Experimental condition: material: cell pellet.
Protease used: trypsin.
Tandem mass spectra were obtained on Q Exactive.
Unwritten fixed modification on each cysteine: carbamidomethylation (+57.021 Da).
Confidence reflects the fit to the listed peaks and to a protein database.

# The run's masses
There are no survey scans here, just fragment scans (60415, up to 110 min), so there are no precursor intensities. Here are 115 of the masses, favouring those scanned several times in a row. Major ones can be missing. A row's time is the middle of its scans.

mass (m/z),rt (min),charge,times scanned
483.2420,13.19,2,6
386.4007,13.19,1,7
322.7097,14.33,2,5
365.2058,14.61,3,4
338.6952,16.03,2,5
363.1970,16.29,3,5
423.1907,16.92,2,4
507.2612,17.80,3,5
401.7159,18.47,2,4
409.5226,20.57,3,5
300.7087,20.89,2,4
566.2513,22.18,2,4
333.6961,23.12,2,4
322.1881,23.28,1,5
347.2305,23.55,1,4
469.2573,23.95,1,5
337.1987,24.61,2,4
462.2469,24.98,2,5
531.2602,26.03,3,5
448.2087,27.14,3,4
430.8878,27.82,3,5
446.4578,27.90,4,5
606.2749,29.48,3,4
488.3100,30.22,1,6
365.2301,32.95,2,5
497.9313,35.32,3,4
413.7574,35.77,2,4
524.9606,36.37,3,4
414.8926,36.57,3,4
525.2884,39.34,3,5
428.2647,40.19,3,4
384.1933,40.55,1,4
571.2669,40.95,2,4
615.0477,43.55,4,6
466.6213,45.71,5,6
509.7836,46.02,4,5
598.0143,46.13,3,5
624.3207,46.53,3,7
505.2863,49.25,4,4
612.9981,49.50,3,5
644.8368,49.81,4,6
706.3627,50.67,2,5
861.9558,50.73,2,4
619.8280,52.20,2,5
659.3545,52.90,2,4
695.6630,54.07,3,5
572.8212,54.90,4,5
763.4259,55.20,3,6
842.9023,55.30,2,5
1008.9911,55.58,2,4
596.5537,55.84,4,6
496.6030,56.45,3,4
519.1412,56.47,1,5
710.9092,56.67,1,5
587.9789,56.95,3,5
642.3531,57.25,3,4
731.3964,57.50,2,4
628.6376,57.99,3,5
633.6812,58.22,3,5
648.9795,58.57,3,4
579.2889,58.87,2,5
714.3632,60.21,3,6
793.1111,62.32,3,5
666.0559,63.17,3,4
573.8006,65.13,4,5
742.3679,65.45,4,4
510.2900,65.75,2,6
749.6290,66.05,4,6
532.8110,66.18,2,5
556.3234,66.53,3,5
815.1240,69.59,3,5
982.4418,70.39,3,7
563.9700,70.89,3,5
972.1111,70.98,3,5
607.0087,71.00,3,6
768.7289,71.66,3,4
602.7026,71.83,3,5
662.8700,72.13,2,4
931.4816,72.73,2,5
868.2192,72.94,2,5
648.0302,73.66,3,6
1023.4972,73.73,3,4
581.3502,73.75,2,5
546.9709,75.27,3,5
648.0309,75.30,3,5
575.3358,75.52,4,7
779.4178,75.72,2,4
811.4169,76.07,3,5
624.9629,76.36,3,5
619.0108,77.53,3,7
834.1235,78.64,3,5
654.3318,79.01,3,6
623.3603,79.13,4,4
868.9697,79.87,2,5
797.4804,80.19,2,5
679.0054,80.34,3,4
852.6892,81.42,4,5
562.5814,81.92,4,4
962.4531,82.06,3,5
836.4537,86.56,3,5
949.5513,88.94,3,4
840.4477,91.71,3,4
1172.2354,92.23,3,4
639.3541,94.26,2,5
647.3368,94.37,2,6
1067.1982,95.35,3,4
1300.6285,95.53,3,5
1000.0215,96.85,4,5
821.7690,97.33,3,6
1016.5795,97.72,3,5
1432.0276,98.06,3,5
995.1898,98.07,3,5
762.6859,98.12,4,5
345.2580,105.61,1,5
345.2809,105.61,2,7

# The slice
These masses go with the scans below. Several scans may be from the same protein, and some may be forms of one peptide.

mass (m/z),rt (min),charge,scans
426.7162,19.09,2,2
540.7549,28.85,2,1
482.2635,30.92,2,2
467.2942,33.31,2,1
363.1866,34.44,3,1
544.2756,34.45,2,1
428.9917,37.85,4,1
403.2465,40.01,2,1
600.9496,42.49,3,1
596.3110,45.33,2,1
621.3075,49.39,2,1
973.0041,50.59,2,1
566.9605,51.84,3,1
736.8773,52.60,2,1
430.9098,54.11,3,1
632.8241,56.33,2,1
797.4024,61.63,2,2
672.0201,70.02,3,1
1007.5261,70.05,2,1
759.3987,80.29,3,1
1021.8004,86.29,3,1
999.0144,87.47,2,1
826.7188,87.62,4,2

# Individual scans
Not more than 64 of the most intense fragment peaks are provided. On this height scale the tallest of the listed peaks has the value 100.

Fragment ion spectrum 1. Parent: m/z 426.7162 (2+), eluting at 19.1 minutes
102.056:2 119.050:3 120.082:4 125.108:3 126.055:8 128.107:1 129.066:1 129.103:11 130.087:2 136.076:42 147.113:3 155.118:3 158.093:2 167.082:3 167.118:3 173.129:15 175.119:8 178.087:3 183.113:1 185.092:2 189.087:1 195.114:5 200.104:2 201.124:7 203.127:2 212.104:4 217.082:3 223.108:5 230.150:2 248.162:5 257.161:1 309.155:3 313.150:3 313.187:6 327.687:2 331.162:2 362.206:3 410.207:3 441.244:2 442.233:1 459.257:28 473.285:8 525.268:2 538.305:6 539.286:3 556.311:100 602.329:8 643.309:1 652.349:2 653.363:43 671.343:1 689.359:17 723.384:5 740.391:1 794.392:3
Explained peaks:
175.119,y1 +R
473.285,y4 +AQV
602.329,y5 +E
689.359,y6 +S
158.093,y1-NH3
257.161,y2-NH3
671.343,y6-H2O
223.108,a2
102.056,immonium E
136.076,immonium Y
Possible sequences:
- YSEAQVR (confidence 0.99)
Probably co-isolated: LSPPPNTK, charge 2, m/z 427.24; its peaks: y1 147.113, b2 201.124, y2 248.162, y3 362.206, y4 459.257, y5 556.311, y6 653.363, y7 740.391

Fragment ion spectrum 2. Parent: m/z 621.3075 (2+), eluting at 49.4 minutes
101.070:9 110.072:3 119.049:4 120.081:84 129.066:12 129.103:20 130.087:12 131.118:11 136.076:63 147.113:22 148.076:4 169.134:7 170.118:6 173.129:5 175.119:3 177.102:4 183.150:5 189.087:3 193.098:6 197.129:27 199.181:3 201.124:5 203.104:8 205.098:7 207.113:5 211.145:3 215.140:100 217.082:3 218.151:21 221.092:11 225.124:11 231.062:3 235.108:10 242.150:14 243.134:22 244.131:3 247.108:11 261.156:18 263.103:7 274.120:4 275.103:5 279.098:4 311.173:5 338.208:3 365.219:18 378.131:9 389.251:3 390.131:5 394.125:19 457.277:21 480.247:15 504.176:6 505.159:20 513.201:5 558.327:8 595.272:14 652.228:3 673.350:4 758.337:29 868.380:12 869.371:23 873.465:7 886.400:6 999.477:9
Explained peaks:
147.113,y1 +K
218.151,y2 +A
365.219,y3 +F
480.247,y4 +D
595.272,y5 +D
758.337,y6 +Y
886.400,y7 +Q
999.477,y8 +I
243.134,b2 +EI
129.103,y1-H2O
130.087,y1-NH3
201.124,y2-NH3
868.380,y7-H2O
869.371,y7-NH3
225.124,b2-H2O
338.208,b3-H2O
215.140,a2
231.062,DD internal
235.108,DF-CO internal
242.150,IQ internal
263.103,DF internal
279.098,YD internal
378.131,DDF internal
394.125,YDD internal
101.070,immonium Q
120.081,immonium F
136.076,immonium Y
Possible sequences:
- EIIQYDDFAK (confidence 0.99)

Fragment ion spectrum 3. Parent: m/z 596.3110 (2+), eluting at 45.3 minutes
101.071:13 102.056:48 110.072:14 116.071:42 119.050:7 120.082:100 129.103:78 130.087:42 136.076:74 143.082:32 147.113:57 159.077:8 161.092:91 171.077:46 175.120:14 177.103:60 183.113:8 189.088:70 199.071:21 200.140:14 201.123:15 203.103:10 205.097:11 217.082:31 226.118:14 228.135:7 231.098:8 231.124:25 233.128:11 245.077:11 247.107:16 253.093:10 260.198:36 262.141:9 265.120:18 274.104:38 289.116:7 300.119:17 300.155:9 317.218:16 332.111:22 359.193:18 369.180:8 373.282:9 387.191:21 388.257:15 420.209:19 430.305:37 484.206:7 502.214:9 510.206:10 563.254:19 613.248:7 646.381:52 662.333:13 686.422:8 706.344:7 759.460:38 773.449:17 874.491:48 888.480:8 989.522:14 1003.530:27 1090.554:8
Explained peaks:
147.113,y1 +K
260.198,y2 +L
373.282,y3 +L
430.305,y4 +G
646.381,y6 +SE
759.460,y7 +L
874.491,y8 +D
1003.530,y9 +E
1090.554,y10 +S
189.088,b2 +TS
129.103,y1-H2O
130.087,y1-NH3
171.077,b2-H2O
300.119,b3-H2O
161.092,a2
274.104,SEG internal
300.155,EGL internal
332.111,SED internal
387.191,LSEG internal
102.056,immonium E
Possible sequences:
- TSEDLSEGLLK (confidence 0.99)

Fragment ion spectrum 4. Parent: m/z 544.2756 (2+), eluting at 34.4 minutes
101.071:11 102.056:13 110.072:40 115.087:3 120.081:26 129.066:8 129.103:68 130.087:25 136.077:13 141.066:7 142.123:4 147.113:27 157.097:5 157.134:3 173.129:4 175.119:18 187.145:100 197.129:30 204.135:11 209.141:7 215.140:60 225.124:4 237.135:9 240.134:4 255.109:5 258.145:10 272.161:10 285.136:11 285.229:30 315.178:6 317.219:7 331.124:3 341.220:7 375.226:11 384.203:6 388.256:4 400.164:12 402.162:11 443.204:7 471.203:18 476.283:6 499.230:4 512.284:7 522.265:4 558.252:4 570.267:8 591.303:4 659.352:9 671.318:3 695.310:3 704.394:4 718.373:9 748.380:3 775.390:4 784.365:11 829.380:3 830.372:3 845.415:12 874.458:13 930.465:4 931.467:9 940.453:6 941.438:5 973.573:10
Explained peaks:
147.113,y1 +K
375.226,y3 +VE
512.284,y4 +H
659.352,y5 +F
845.415,y7 +AD
941.438,b8
129.103,y1-H2O
130.087,y1-NH3
258.145,y2-H2O
225.124,b2-H2O
558.252,b5-H2O
695.310,b6-H2O
102.056,a1
215.140,a2
384.203,FHV internal
400.164,DFH internal
471.203,ADFH internal
499.230,DFHV internal
110.072,immonium H
120.081,immonium F
Possible sequences:
- ELADFHVEK (confidence 0.99)

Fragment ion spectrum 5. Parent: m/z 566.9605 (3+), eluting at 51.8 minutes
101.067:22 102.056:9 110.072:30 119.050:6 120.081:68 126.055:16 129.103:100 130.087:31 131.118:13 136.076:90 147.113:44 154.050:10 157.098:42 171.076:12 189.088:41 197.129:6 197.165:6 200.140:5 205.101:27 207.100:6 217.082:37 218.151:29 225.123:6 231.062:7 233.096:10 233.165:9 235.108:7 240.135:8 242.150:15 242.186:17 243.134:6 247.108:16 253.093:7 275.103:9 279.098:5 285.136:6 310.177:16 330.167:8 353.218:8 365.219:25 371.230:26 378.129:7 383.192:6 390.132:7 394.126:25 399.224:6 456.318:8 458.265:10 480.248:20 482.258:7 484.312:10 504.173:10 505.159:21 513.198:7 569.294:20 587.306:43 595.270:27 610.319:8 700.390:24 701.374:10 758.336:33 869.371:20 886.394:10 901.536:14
Relative to scan 2, the neutral mass is about 457.26 Da heavier. The peaks in common include that scan's y1, y2, y3, y4, y5, y6 and y7. Moved by the same mass: that scan's b2 to 700.390 (b6 here).
Explained peaks:
147.113,y1 +K
218.151,y2 +A
365.219,y3 +F
480.248,y4 +D
595.270,y5 +D
758.336,y6 +Y
886.394,y7 +Q
217.082,b2 +SE
330.167,b3 +I
458.265,b4 +K
587.306,b5 +E
700.390,b6 +I
610.319,b10(2+)
129.103,y1-H2O
130.087,y1-NH3
200.140,y2-H2O
101.067,y2-NH3(2+)
869.371,y7-NH3
569.294,b5-H2O
189.088,a2
225.123,EI-H2O internal
231.062,DD internal
242.150,IQ internal
242.186,IK internal
243.134,EI internal
279.098,YD internal
353.218,EIK-H2O internal
371.230,EIK internal
378.129,DDF internal
394.126,YDD internal
484.312,IKEI internal
102.056,immonium E
120.081,immonium F
136.076,immonium Y
Possible sequences:
- SEIKEIIQYDDFAK (confidence 0.99)

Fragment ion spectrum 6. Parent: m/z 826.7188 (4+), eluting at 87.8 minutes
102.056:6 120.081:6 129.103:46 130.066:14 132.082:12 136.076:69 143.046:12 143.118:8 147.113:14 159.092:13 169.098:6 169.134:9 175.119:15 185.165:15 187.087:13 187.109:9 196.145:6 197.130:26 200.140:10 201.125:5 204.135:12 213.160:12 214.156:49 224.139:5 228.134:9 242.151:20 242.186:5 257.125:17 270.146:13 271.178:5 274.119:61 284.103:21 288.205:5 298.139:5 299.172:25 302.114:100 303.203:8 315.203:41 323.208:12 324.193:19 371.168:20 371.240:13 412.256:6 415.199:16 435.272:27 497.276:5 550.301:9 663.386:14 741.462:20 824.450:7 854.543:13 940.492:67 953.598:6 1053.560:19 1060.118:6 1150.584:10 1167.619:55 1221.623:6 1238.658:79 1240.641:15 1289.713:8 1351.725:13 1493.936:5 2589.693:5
Explained peaks:
147.113,y1 +K
315.203,y3 +PA
741.462,y7
371.240,y7(2+)
854.543,y8 +L
953.598,y9 +V
1493.936,y14
242.151,b2 +QI
129.103,y1-H2O
200.140,y2-H2O
201.125,y2-NH3
1060.118,y20-NH3(2+)
224.139,b2-H2O
323.208,b3-H2O
324.193,b3-NH3
497.276,b5-H2O
824.450,b8-H2O
1150.584,b10-H2O
1167.619,b21-NH3(2+)
214.156,a2
299.172,LAN internal
412.256,LANL internal
102.056,immonium E
136.076,immonium Y
Possible sequences:
- QIVSSLVDYYTAEELVGKEIIVLANLKPAK (confidence 0.60)

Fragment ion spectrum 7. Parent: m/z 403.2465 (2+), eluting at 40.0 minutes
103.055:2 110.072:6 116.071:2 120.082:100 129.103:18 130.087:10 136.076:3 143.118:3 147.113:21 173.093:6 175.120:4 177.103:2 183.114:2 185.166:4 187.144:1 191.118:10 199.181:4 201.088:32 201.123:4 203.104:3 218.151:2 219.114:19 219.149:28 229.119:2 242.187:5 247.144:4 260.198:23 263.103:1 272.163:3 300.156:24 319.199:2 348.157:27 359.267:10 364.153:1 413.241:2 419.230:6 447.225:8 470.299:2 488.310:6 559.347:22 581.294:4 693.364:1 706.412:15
Explained peaks:
147.113,y1 +K
260.198,y2 +L
359.267,y3 +V
488.310,y4 +E
559.347,y5 +A
706.412,y6 +F
247.144,b2 +VF
447.225,b4 +AE
129.103,y1-H2O
130.087,y1-NH3
242.187,y2-H2O
470.299,y4-H2O
219.149,a2
419.230,a4
173.093,AE-CO internal
191.118,FA-CO internal
201.088,AE internal
201.123,EV-CO internal
219.114,FA internal
229.119,EV internal
300.156,AEV internal
348.157,FAE internal
413.241,AEVL internal
120.082,immonium F
Possible sequences:
- VFAEVLK (confidence 0.99)

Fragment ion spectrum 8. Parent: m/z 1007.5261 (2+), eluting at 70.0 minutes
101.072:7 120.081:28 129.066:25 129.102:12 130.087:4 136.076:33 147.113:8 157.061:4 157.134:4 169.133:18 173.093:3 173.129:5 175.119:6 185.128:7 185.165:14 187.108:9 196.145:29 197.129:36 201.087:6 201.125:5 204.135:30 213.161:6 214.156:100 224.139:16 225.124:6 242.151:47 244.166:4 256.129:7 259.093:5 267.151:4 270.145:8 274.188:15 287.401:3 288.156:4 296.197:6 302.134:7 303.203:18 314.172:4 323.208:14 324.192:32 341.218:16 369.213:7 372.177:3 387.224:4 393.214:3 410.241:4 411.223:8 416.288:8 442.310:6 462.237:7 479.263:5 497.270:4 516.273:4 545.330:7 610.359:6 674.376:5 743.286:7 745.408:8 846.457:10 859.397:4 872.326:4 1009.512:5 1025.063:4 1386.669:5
Explained peaks:
147.113,y1 +K
204.135,y2 +G
303.203,y3 +V
416.288,y4 +L
545.330,y5 +E
674.376,y6 +E
745.408,y7 +A
846.457,y8 +T
1009.512,y9 +Y
1386.669,y12 +VDY
242.151,b2 +QI
341.218,b3 +V
129.102,y1-H2O
130.087,y1-NH3
187.108,y2-NH3
224.139,b2-H2O
225.124,b2-NH3
323.208,b3-H2O
324.192,b3-NH3
410.241,b4-H2O
411.223,b4-NH3
497.270,b5-H2O
610.359,b6-H2O
101.072,a1
214.156,a2
173.093,TA internal
173.129,SL-CO internal
185.165,IV-CO internal
201.087,AE internal
201.125,SL internal
213.161,IV internal
259.093,EE internal
270.145,SSL-H2O internal
288.156,SSL internal
302.134,TAE internal
372.177,EEL internal
387.224,IVSS internal
136.076,immonium Y
Possible sequences:
- QIVSSLVDYYTAEELVGK (confidence 0.99)

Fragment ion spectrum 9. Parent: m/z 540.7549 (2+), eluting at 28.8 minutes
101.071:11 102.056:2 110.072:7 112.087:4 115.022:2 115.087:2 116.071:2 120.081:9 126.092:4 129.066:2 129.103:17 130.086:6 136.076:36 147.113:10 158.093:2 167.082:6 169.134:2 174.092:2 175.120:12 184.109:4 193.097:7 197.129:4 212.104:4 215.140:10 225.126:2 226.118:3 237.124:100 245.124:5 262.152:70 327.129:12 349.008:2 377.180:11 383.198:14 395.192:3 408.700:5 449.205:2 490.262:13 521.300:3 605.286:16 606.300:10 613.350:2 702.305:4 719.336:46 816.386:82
Explained peaks:
175.120,y1 +R
262.152,y2 +S
377.180,y3 +D
490.262,y4 +L
605.286,y5 +D
719.336,y6 +N
816.386,y7 +P
408.700,y7(2+)
158.093,y1-NH3
245.124,y2-NH3
702.305,y6-NH3
237.124,a2
184.109,PN-CO internal
212.104,PN internal
327.129,PND internal
112.087,immonium R-NH3
136.076,immonium Y
Possible sequences:
- TYPNDLDSR (confidence 0.99)

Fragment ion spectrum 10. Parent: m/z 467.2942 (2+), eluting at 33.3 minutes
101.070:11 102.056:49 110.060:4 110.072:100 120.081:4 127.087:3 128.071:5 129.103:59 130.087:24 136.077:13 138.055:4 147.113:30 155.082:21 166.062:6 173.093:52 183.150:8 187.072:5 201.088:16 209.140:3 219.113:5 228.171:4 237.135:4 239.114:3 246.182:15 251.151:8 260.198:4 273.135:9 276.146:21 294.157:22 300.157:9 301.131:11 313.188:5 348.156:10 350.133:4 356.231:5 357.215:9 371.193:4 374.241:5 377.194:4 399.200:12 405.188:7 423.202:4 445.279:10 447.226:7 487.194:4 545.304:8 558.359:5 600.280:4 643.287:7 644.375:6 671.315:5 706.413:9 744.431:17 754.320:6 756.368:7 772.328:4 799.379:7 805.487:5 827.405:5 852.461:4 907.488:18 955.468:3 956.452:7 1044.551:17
Relative to scan 7, this peptide measures about 128.10 Da heavier. Shared peaks include that scan's y1, y2 and y6.
Explained peaks:
147.113,y1 +K
260.198,y2 +L
706.413,y6
805.487,y7 +V
228.171,b2 +KV
129.103,y1-H2O
130.087,y1-NH3
102.056,immonium E
120.081,immonium F
Possible sequences:
- KVFAEVLK (confidence 0.90)
Probably co-isolated: AEGVHYGELAQVK, charge 3, m/z 467.58; its peaks: b2 201.088, y2 246.182, y3 374.241, y4 445.279, y5 558.359, y7 744.431, y8 907.488, b9 956.452, y9 1044.551

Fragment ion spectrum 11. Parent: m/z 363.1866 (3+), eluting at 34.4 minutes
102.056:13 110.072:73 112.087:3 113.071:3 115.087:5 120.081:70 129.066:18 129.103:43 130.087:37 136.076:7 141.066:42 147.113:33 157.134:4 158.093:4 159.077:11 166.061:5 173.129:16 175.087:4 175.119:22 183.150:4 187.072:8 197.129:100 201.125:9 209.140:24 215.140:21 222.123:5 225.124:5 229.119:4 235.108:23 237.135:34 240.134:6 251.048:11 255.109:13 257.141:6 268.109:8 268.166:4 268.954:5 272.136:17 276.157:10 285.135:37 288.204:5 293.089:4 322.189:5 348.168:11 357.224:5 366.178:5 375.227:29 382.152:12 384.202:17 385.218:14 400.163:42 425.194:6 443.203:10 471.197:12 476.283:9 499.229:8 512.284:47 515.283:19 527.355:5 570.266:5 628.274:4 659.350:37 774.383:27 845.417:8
The same neutral mass as scan 4, in a different charge state and at about the same time. The peaks in common include scan 4's y1, y3, y4, y5 and y7.
Explained peaks:
147.113,y1 +K
276.157,y2 +E
375.227,y3 +V
512.284,y4 +H
659.350,y5 +F
774.383,y6 +D
845.417,y7 +A
129.103,y1-H2O
130.087,y1-NH3
225.124,b2-H2O
102.056,a1
215.140,a2
348.168,HVE-H2O internal
366.178,HVE internal
384.202,FHV internal
400.163,DFH internal
471.197,ADFH internal
499.229,DFHV internal
110.072,immonium H
120.081,immonium F
Possible sequences:
- ELADFHVEK (confidence 0.99)

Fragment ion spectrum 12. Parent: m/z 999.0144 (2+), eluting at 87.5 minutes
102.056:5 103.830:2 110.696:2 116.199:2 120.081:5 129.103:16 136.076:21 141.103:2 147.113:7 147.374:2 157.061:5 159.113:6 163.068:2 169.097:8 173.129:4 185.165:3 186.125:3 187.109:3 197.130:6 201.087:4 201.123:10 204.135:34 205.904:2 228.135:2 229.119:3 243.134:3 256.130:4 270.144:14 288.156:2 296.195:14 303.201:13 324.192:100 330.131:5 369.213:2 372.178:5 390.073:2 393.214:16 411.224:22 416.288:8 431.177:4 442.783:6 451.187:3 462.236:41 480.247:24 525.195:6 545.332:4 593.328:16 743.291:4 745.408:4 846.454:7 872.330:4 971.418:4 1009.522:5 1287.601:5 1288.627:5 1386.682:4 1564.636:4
Compared with scan 8, the neutral mass is about 17.02 Da lighter. Shared peaks include scan 8's y2, y3, y4, y5, y7, y8, y9 and y12. Shifted by that mass: that scan's b3 to 324.192.
Explained peaks:
147.113,y1 +K
204.135,y2 +G
303.201,y3 +V
416.288,y4 +L
545.332,y5 +E
745.408,y7 +AE
846.454,y8 +T
1009.522,y9 +Y
1287.601,y11 +DY
1386.682,y12 +V
324.192,b3 +(pyro)-QIV
411.224,b4 +S
129.103,y1-H2O
186.125,y2-H2O
187.109,y2-NH3
393.214,b4-H2O
480.247,b5-H2O
593.328,b6-H2O
197.130,a2
296.195,a3
173.129,SL-CO internal
201.087,AE internal
201.123,SL internal
243.134,EL internal
270.144,SSL-H2O internal
288.156,SSL internal
330.131,AEE internal
372.178,EEL internal
431.177,TAEE internal
102.056,immonium E
136.076,immonium Y
Possible sequences:
- (pyro)-QIVSSLVDYYTAEELVGK (confidence 0.99)

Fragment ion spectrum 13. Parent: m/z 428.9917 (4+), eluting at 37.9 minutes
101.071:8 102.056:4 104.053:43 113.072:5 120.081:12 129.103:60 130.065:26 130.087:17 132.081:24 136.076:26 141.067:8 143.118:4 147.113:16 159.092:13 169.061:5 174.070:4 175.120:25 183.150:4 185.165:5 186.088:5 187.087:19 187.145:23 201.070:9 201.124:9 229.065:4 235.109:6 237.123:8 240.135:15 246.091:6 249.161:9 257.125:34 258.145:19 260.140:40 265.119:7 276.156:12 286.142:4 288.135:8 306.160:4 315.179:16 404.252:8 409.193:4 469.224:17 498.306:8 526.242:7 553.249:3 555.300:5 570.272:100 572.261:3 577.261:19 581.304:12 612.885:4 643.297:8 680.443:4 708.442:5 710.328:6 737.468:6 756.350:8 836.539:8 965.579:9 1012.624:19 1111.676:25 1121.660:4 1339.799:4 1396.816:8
Explained peaks:
147.113,y1 +K
276.156,y2 +E
404.252,y3 +K
1012.624,y8
1111.676,y9 +V
612.885,y10(2+) +I
1339.799,y11 +D
1396.816,y12 +G
246.091,b2 +MN
129.103,y1-H2O
130.087,y1-NH3
258.145,y2-H2O
498.306,y8-NH3(2+)
229.065,b2-NH3
286.142,GDI internal
102.056,immonium E
104.053,immonium M
Possible sequences:
- MNAGDIVIREPIKEK (confidence 0.99)

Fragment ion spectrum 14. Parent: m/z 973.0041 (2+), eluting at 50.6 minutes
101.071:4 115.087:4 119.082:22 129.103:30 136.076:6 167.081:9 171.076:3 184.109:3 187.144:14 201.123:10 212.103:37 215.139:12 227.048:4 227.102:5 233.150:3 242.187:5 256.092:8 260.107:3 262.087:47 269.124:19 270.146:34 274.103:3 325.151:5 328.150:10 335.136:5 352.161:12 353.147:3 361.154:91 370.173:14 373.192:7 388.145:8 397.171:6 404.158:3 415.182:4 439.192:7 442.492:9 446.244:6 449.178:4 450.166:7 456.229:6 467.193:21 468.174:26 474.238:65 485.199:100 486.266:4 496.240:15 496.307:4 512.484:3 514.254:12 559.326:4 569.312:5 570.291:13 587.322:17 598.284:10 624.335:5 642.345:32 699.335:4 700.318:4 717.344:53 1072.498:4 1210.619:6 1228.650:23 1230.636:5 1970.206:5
Explained peaks:
233.150,y2 +IT
717.344,y7
262.087,b2 +TC
361.154,b3 +V
474.238,b4 +L
587.322,b5 +L
215.139,y2-H2O
699.335,y7-H2O
700.318,y7-NH3
456.229,b4-H2O
569.312,b5-H2O
446.244,a4
559.326,a5
256.092,GTD-H2O internal
269.124,PNG internal
274.103,GTD internal
328.150,PET internal
370.173,PNGT internal
373.192,CVL internal
388.145,NGTD internal
415.182,PETS internal
485.199,PNGTD internal
514.254,PETSV internal
598.284,PNGTDI internal
Possible sequences:
- TCVLLKPETSVPNGTDIT (confidence 0.90)

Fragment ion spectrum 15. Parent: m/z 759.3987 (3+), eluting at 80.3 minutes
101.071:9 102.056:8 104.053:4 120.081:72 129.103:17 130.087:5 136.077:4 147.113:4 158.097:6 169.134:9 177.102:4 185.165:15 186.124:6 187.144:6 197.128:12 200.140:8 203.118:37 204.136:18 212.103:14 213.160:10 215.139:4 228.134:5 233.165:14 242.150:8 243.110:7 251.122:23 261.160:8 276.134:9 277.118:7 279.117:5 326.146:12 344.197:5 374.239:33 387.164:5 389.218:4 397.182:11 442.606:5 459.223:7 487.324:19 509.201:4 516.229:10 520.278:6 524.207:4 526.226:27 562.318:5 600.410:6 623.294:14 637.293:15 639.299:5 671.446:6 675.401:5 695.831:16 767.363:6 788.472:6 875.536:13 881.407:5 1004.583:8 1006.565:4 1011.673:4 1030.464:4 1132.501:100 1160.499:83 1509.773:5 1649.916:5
Explained peaks:
147.113,y1 +K
204.136,y2 +G
374.239,y4 +GL
487.324,y5 +I
600.410,y6 +L
671.446,y7 +A
875.536,y9 +GF
1004.583,y10 +E
279.117,b2 +FM
129.103,y1-H2O
130.087,y1-NH3
186.124,y2-H2O
251.122,a2
228.134,GLG internal
276.134,GFA internal
326.146,PNN internal
389.218,GFAL internal
397.182,PNNA internal
526.226,PNNAE internal
101.071,immonium Q
102.056,immonium E
104.053,immonium M
120.081,immonium F
Possible sequences:
- FMPNNAELQNIEGFALIGLGK (confidence 0.90)

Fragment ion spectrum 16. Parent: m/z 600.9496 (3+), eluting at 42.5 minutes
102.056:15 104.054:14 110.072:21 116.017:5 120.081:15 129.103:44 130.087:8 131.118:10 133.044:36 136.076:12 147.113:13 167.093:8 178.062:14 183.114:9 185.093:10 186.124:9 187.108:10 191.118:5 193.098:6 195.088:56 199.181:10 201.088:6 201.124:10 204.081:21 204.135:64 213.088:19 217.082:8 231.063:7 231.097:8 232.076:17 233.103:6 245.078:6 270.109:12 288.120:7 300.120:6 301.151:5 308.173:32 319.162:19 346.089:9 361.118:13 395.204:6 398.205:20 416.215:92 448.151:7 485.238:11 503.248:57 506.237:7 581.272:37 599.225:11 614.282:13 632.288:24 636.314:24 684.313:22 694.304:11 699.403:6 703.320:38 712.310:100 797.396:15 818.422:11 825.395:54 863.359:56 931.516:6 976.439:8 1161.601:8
Explained peaks:
147.113,y1 +K
204.135,y2 +G
319.162,y3 +D
416.215,y4 +P
503.248,y5 +S
632.288,y6 +E
863.359,y8 +CA
976.439,y9 +L
195.088,b2 +GH
308.173,b3 +I
395.204,b4 +S
581.272,b6 +EG
712.310,b7 +M
825.395,b8 +L
129.103,y1-H2O
130.087,y1-NH3
186.124,y2-H2O
187.108,y2-NH3
301.151,y3-H2O
398.205,y4-H2O
485.238,y5-H2O
614.282,y6-H2O
506.237,b5-H2O
694.304,b7-H2O
684.313,b13-H2O(2+)
167.093,a2
797.396,a8
183.114,IS-H2O internal
185.093,SP internal
201.088,AE internal
201.124,IS internal
204.081,CA-CO internal
213.088,PD internal
217.082,SE internal
232.076,CA internal
270.109,PDG internal
288.120,AES internal
300.120,SPD internal
361.118,CAE internal
448.151,CAES internal
102.056,immonium E
104.054,immonium M
110.072,immonium H
133.044,immonium C(cam)
Possible sequences:
- GHISEGMLLCAESPDGK (confidence 0.99)

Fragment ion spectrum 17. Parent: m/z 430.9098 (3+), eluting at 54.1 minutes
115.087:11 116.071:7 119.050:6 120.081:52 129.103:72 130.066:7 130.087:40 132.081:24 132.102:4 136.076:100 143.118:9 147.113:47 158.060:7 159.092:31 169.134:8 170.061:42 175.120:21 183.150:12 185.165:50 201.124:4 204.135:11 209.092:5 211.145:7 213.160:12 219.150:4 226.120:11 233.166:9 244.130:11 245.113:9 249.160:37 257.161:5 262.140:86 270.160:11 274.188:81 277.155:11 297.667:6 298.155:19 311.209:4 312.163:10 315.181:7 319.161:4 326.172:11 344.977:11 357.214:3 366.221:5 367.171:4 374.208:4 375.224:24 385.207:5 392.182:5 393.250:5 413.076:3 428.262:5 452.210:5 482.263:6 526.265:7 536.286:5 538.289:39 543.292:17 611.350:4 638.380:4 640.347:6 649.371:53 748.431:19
Explained peaks:
147.113,y1 +K
262.140,y2 +D
375.224,y3 +L
538.289,y4 +Y
748.431,y6 +PL
315.181,b2 +WK
428.262,b3 +I
543.292,b4 +D
640.347,b5 +P
129.103,y1-H2O
130.087,y1-NH3
244.130,y2-H2O
245.113,y2-NH3
357.214,y3-H2O
298.155,b2-NH3
526.265,b4-NH3
312.163,b5-NH3(2+)
183.150,PL-CO internal
211.145,PL internal
249.160,LY-CO internal
277.155,LY internal
326.172,IDP internal
374.208,PLY internal
392.182,YLD internal
136.076,immonium Y
159.092,immonium W
Possible sequences:
- WKIDPLYLDK (confidence 0.99)

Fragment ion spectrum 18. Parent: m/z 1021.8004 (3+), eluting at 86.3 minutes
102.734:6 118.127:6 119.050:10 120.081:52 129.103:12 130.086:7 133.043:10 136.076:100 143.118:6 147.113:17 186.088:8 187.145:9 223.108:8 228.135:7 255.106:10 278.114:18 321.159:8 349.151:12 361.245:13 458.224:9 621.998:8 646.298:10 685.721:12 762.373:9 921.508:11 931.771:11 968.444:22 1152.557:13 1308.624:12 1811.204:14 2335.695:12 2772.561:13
Explained peaks:
147.113,y1 +K
361.245,y3 +TL
968.444,y8
1152.557,y10 +AL
186.088,b2 +NA
762.373,b7
129.103,y1-H2O
130.086,y1-NH3
255.106,b3-H2O
228.135,NL internal
278.114,YN internal
349.151,YQG internal
120.081,immonium F
133.043,immonium C(cam)
136.076,immonium Y
Possible sequences:
- NASYNLVYQGMAECFYALGEYEETLK (confidence 0.60)

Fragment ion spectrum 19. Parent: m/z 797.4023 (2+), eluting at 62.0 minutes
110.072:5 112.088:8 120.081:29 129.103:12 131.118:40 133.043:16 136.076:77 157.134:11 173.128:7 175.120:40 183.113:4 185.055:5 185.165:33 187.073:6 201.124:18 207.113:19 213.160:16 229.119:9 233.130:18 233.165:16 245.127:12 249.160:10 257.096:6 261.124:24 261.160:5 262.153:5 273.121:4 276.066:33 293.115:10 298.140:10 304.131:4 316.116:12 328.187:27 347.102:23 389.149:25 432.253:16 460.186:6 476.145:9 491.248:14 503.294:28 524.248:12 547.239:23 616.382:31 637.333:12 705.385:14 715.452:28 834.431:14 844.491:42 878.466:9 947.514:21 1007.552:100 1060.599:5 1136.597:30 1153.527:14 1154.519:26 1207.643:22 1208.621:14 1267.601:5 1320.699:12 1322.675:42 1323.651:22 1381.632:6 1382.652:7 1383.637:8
Explained peaks:
175.120,y1 +R
524.248,y4 +AYD
637.333,y5 +I
878.466,y7 +QL
1153.527,y9 +CD
1381.632,y11 +DI
213.160,b2 +VI
328.187,b3 +D
273.121,y2-NH3
185.165,a2
112.088,immonium R-NH3
133.043,immonium C(cam)
136.076,immonium Y
Possible sequences:
- VIDICDQLIAYDR (confidence 0.99)
Probably co-isolated: LCDAEYEVLAGLSR, charge 2, m/z 798.39; its peaks: y2 262.153, b3 389.149, b4 460.186, y5 503.294, y6 616.382, y7 715.452, y8 844.491, y9 1007.552, y10 1136.597

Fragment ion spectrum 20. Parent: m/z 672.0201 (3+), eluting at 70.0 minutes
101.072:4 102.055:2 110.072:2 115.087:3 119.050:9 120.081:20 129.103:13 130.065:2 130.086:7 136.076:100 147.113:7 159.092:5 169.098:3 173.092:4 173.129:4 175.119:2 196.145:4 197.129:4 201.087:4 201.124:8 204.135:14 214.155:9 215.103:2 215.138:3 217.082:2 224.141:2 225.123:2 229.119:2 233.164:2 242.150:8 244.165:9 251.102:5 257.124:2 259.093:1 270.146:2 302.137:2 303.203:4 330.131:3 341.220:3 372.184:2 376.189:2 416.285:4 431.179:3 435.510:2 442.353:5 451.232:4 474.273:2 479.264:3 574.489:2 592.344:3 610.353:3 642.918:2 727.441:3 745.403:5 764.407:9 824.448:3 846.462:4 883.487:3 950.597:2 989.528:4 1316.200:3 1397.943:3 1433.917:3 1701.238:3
Same neutral mass as scan 8, in a different charge state and at about the same time. Shared peaks include that scan's b2, b3, y1, y2, y3, y4, y7 and y8.
Explained peaks:
147.113,y1 +K
204.135,y2 +G
303.203,y3 +V
416.285,y4 +L
745.403,y7 +AEE
846.462,y8 +T
242.150,b2 +QI
341.220,b3 +V
727.441,b7
129.103,y1-H2O
130.086,y1-NH3
224.141,b2-H2O
225.123,b2-NH3
610.353,b6-H2O
824.448,b8-H2O
101.072,a1
214.155,a2
173.092,TA internal
173.129,SL-CO internal
201.087,AE internal
201.124,SL internal
215.103,VD internal
259.093,EE internal
302.137,TAE internal
330.131,AEE internal
431.179,TAEE internal
102.055,immonium E
136.076,immonium Y
Possible sequences:
- QIVSSLVDYYTAEELVGK (confidence 0.99)

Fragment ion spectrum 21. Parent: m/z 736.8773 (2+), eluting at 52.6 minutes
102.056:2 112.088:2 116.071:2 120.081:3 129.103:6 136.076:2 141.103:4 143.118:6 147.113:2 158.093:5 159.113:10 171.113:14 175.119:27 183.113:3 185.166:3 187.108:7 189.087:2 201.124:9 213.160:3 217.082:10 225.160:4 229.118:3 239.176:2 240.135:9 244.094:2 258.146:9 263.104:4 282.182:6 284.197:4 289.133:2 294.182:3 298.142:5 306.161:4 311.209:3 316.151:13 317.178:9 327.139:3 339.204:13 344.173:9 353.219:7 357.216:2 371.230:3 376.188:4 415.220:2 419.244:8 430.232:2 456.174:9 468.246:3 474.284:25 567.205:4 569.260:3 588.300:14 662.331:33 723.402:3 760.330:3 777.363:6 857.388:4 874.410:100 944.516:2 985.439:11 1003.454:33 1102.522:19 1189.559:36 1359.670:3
Explained peaks:
175.119,y1 +R
306.161,y2 +M
419.244,y3 +I
662.331,y5 +NE
777.363,y6 +D
874.410,y7 +P
1003.454,y8 +E
1102.522,y9 +V
1189.559,y10 +S
1359.670,y12 +GL
171.113,b2 +LG
284.197,b3 +L
371.230,b4 +S
158.093,y1-NH3
289.133,y2-NH3
760.330,y6-NH3
857.388,y7-NH3
985.439,y8-H2O
353.219,b4-H2O
143.118,a2
159.113,SV-CO internal
183.113,LS-H2O internal
187.108,SV internal
201.124,LS internal
229.118,VE internal
240.135,GLS-H2O internal
244.094,NE internal
258.146,GLS internal
298.142,SVE-H2O internal
316.151,SVE internal
357.216,GLSV internal
456.174,EPDN internal
569.260,PDNEI internal
102.056,immonium E
112.088,immonium R-NH3
Possible sequences:
- LGLSVEPDNEIMR (confidence 0.99)

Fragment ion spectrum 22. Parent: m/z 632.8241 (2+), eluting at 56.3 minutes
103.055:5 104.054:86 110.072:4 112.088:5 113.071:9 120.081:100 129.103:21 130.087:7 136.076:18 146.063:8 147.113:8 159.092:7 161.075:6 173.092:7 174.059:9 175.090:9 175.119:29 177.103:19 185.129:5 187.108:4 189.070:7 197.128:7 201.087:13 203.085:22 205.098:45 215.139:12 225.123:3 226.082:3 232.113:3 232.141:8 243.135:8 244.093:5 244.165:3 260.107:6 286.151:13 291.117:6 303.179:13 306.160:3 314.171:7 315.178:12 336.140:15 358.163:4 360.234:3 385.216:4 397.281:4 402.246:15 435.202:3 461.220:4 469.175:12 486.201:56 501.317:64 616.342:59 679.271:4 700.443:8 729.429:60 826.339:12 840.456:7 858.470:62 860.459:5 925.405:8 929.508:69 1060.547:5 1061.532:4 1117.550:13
Explained peaks:
175.119,y1 +R
232.141,y2 +G
303.179,y3 +A
402.246,y4 +V
501.317,y5 +V
616.342,y6 +D
729.429,y7 +I
858.470,y8 +E
929.508,y9 +A
1060.547,y10 +M
205.098,b2 +FG
336.140,b3 +M
286.151,y3-NH3
385.216,y4-NH3
840.456,y8-H2O
177.103,a2
161.075,GM-CO internal
173.092,AE-CO internal
175.090,MA-CO internal
189.070,GM internal
201.087,AE internal
203.085,MA internal
260.107,GMA internal
314.171,AEI internal
358.163,EID internal
104.054,immonium M
112.088,immonium R-NH3
120.081,immonium F
Possible sequences:
- FGMAEIDVVAGR (confidence 0.99)
Probably co-isolated: ELVVFEDEMR, charge 2, m/z 633.81; its peaks: b2 243.135, y2 306.160, y3 435.202, y5 679.271, y6 826.339, y7 925.405

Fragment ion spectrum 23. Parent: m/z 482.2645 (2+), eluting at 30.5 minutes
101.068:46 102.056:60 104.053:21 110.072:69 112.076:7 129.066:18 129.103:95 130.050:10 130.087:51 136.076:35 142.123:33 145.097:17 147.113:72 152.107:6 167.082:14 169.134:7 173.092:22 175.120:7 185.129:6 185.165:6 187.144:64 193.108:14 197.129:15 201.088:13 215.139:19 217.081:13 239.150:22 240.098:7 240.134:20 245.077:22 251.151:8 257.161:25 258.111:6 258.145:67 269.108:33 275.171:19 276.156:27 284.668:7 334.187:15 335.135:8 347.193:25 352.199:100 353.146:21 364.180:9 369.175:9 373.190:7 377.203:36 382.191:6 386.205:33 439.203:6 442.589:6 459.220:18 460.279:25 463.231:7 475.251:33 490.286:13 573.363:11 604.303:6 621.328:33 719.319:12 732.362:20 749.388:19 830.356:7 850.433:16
Explained peaks:
147.113,y1 +K
276.156,y2 +E
377.203,y3 +T
490.286,y4 +L
621.328,y5 +M
749.388,y6 +Q
850.433,y7 +T
215.139,b2 +LT
129.103,y1-H2O
130.087,y1-NH3
258.145,y2-H2O
604.303,y5-NH3
732.362,y6-NH3
197.129,b2-H2O
187.144,a2
373.190,QML internal
102.056,immonium E
104.053,immonium M
Possible sequences:
- LTQMLTEK (confidence 0.99)

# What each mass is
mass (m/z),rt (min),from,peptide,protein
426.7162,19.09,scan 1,YSEAQVR,Tetratricopeptide repeat protein (A0A0B7GWD4)
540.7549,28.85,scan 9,TYPNDLDSR,Tetratricopeptide repeat protein (A0A0B7GWD4)
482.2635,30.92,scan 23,LTQMLTEK,Tetratricopeptide repeat protein (A0A0B7GWD4)
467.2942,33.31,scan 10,KVFAEVLK,Tetratricopeptide repeat protein (A0A0B7GWD4)
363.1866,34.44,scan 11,ELADFHVEK,Tetratricopeptide repeat protein (A0A0B7GWD4)
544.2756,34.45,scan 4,ELADFHVEK,Tetratricopeptide repeat protein (A0A0B7GWD4)
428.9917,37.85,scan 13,MNAGDIVIREPIKEK,Tetratricopeptide repeat protein (A0A0B7GWD4)
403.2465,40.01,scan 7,VFAEVLK,Tetratricopeptide repeat protein (A0A0B7GWD4)
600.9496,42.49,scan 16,GHISEGMLLCAESPDGK,ygjH
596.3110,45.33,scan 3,TSEDLSEGLLK,Tetratricopeptide repeat protein (A0A0B7GWD4)
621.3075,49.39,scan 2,EIIQYDDFAK,ygjH
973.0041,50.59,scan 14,TCVLLKPETSVPNGTDIT,ygjH
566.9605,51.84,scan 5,SEIKEIIQYDDFAK,ygjH
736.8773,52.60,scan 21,LGLSVEPDNEIMR,Tetratricopeptide repeat protein (A0A0B7GWD4)
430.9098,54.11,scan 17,WKIDPLYLDK,Tetratricopeptide repeat protein (A0A0B7GWD4)
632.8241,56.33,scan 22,FGMAEIDVVAGR,Tetratricopeptide repeat protein (A0A0B7GWD4)
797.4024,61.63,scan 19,VIDICDQLIAYDR,Tetratricopeptide repeat protein (A0A0B7GWD4)
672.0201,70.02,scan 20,QIVSSLVDYYTAEELVGK,ygjH
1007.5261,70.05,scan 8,QIVSSLVDYYTAEELVGK,ygjH
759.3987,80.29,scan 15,FMPNNAELQNIEGFALIGLGK,Tetratricopeptide repeat protein (A0A0B7GWD4)
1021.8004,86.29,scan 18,NASYNLVYQGMAECFYALGEYEETLK (uncertain),"Tetratricopeptide repeat protein (A0A0B7GWD4), if the peptide is right"
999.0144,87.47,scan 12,(pyro)-QIVSSLVDYYTAEELVGK,ygjH
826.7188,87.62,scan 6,QIVSSLVDYYTAEELVGKEIIVLANLKPAK (uncertain),"ygjH, if the peptide is right"

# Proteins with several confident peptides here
- Scans 1, 3, 4, 7, 9, 10, 11, 13, 15, 17, 19, 21, 22 and 23: 13 peptides of Tetratricopeptide repeat protein (FUT82_15070, A0A0B7GWD4, Treponema phagedenis). These scans cover residues 99-119, 125-153, 222-228, 259-271, 299-311, 331-339, 422-431, 544-551, 616-626 and 634-648 of its 674 residues. Scan 18 may belong here too.
- Scans 2, 5, 8, 12, 14, 16 and 20: 5 peptides of Methionine--tRNA ligase (ygjH, A0A0B7GW21, Treponema phagedenis). These scans cover residues 2-15, 49-66 and 81-115 of its 115 residues. Scan 6 may belong here too.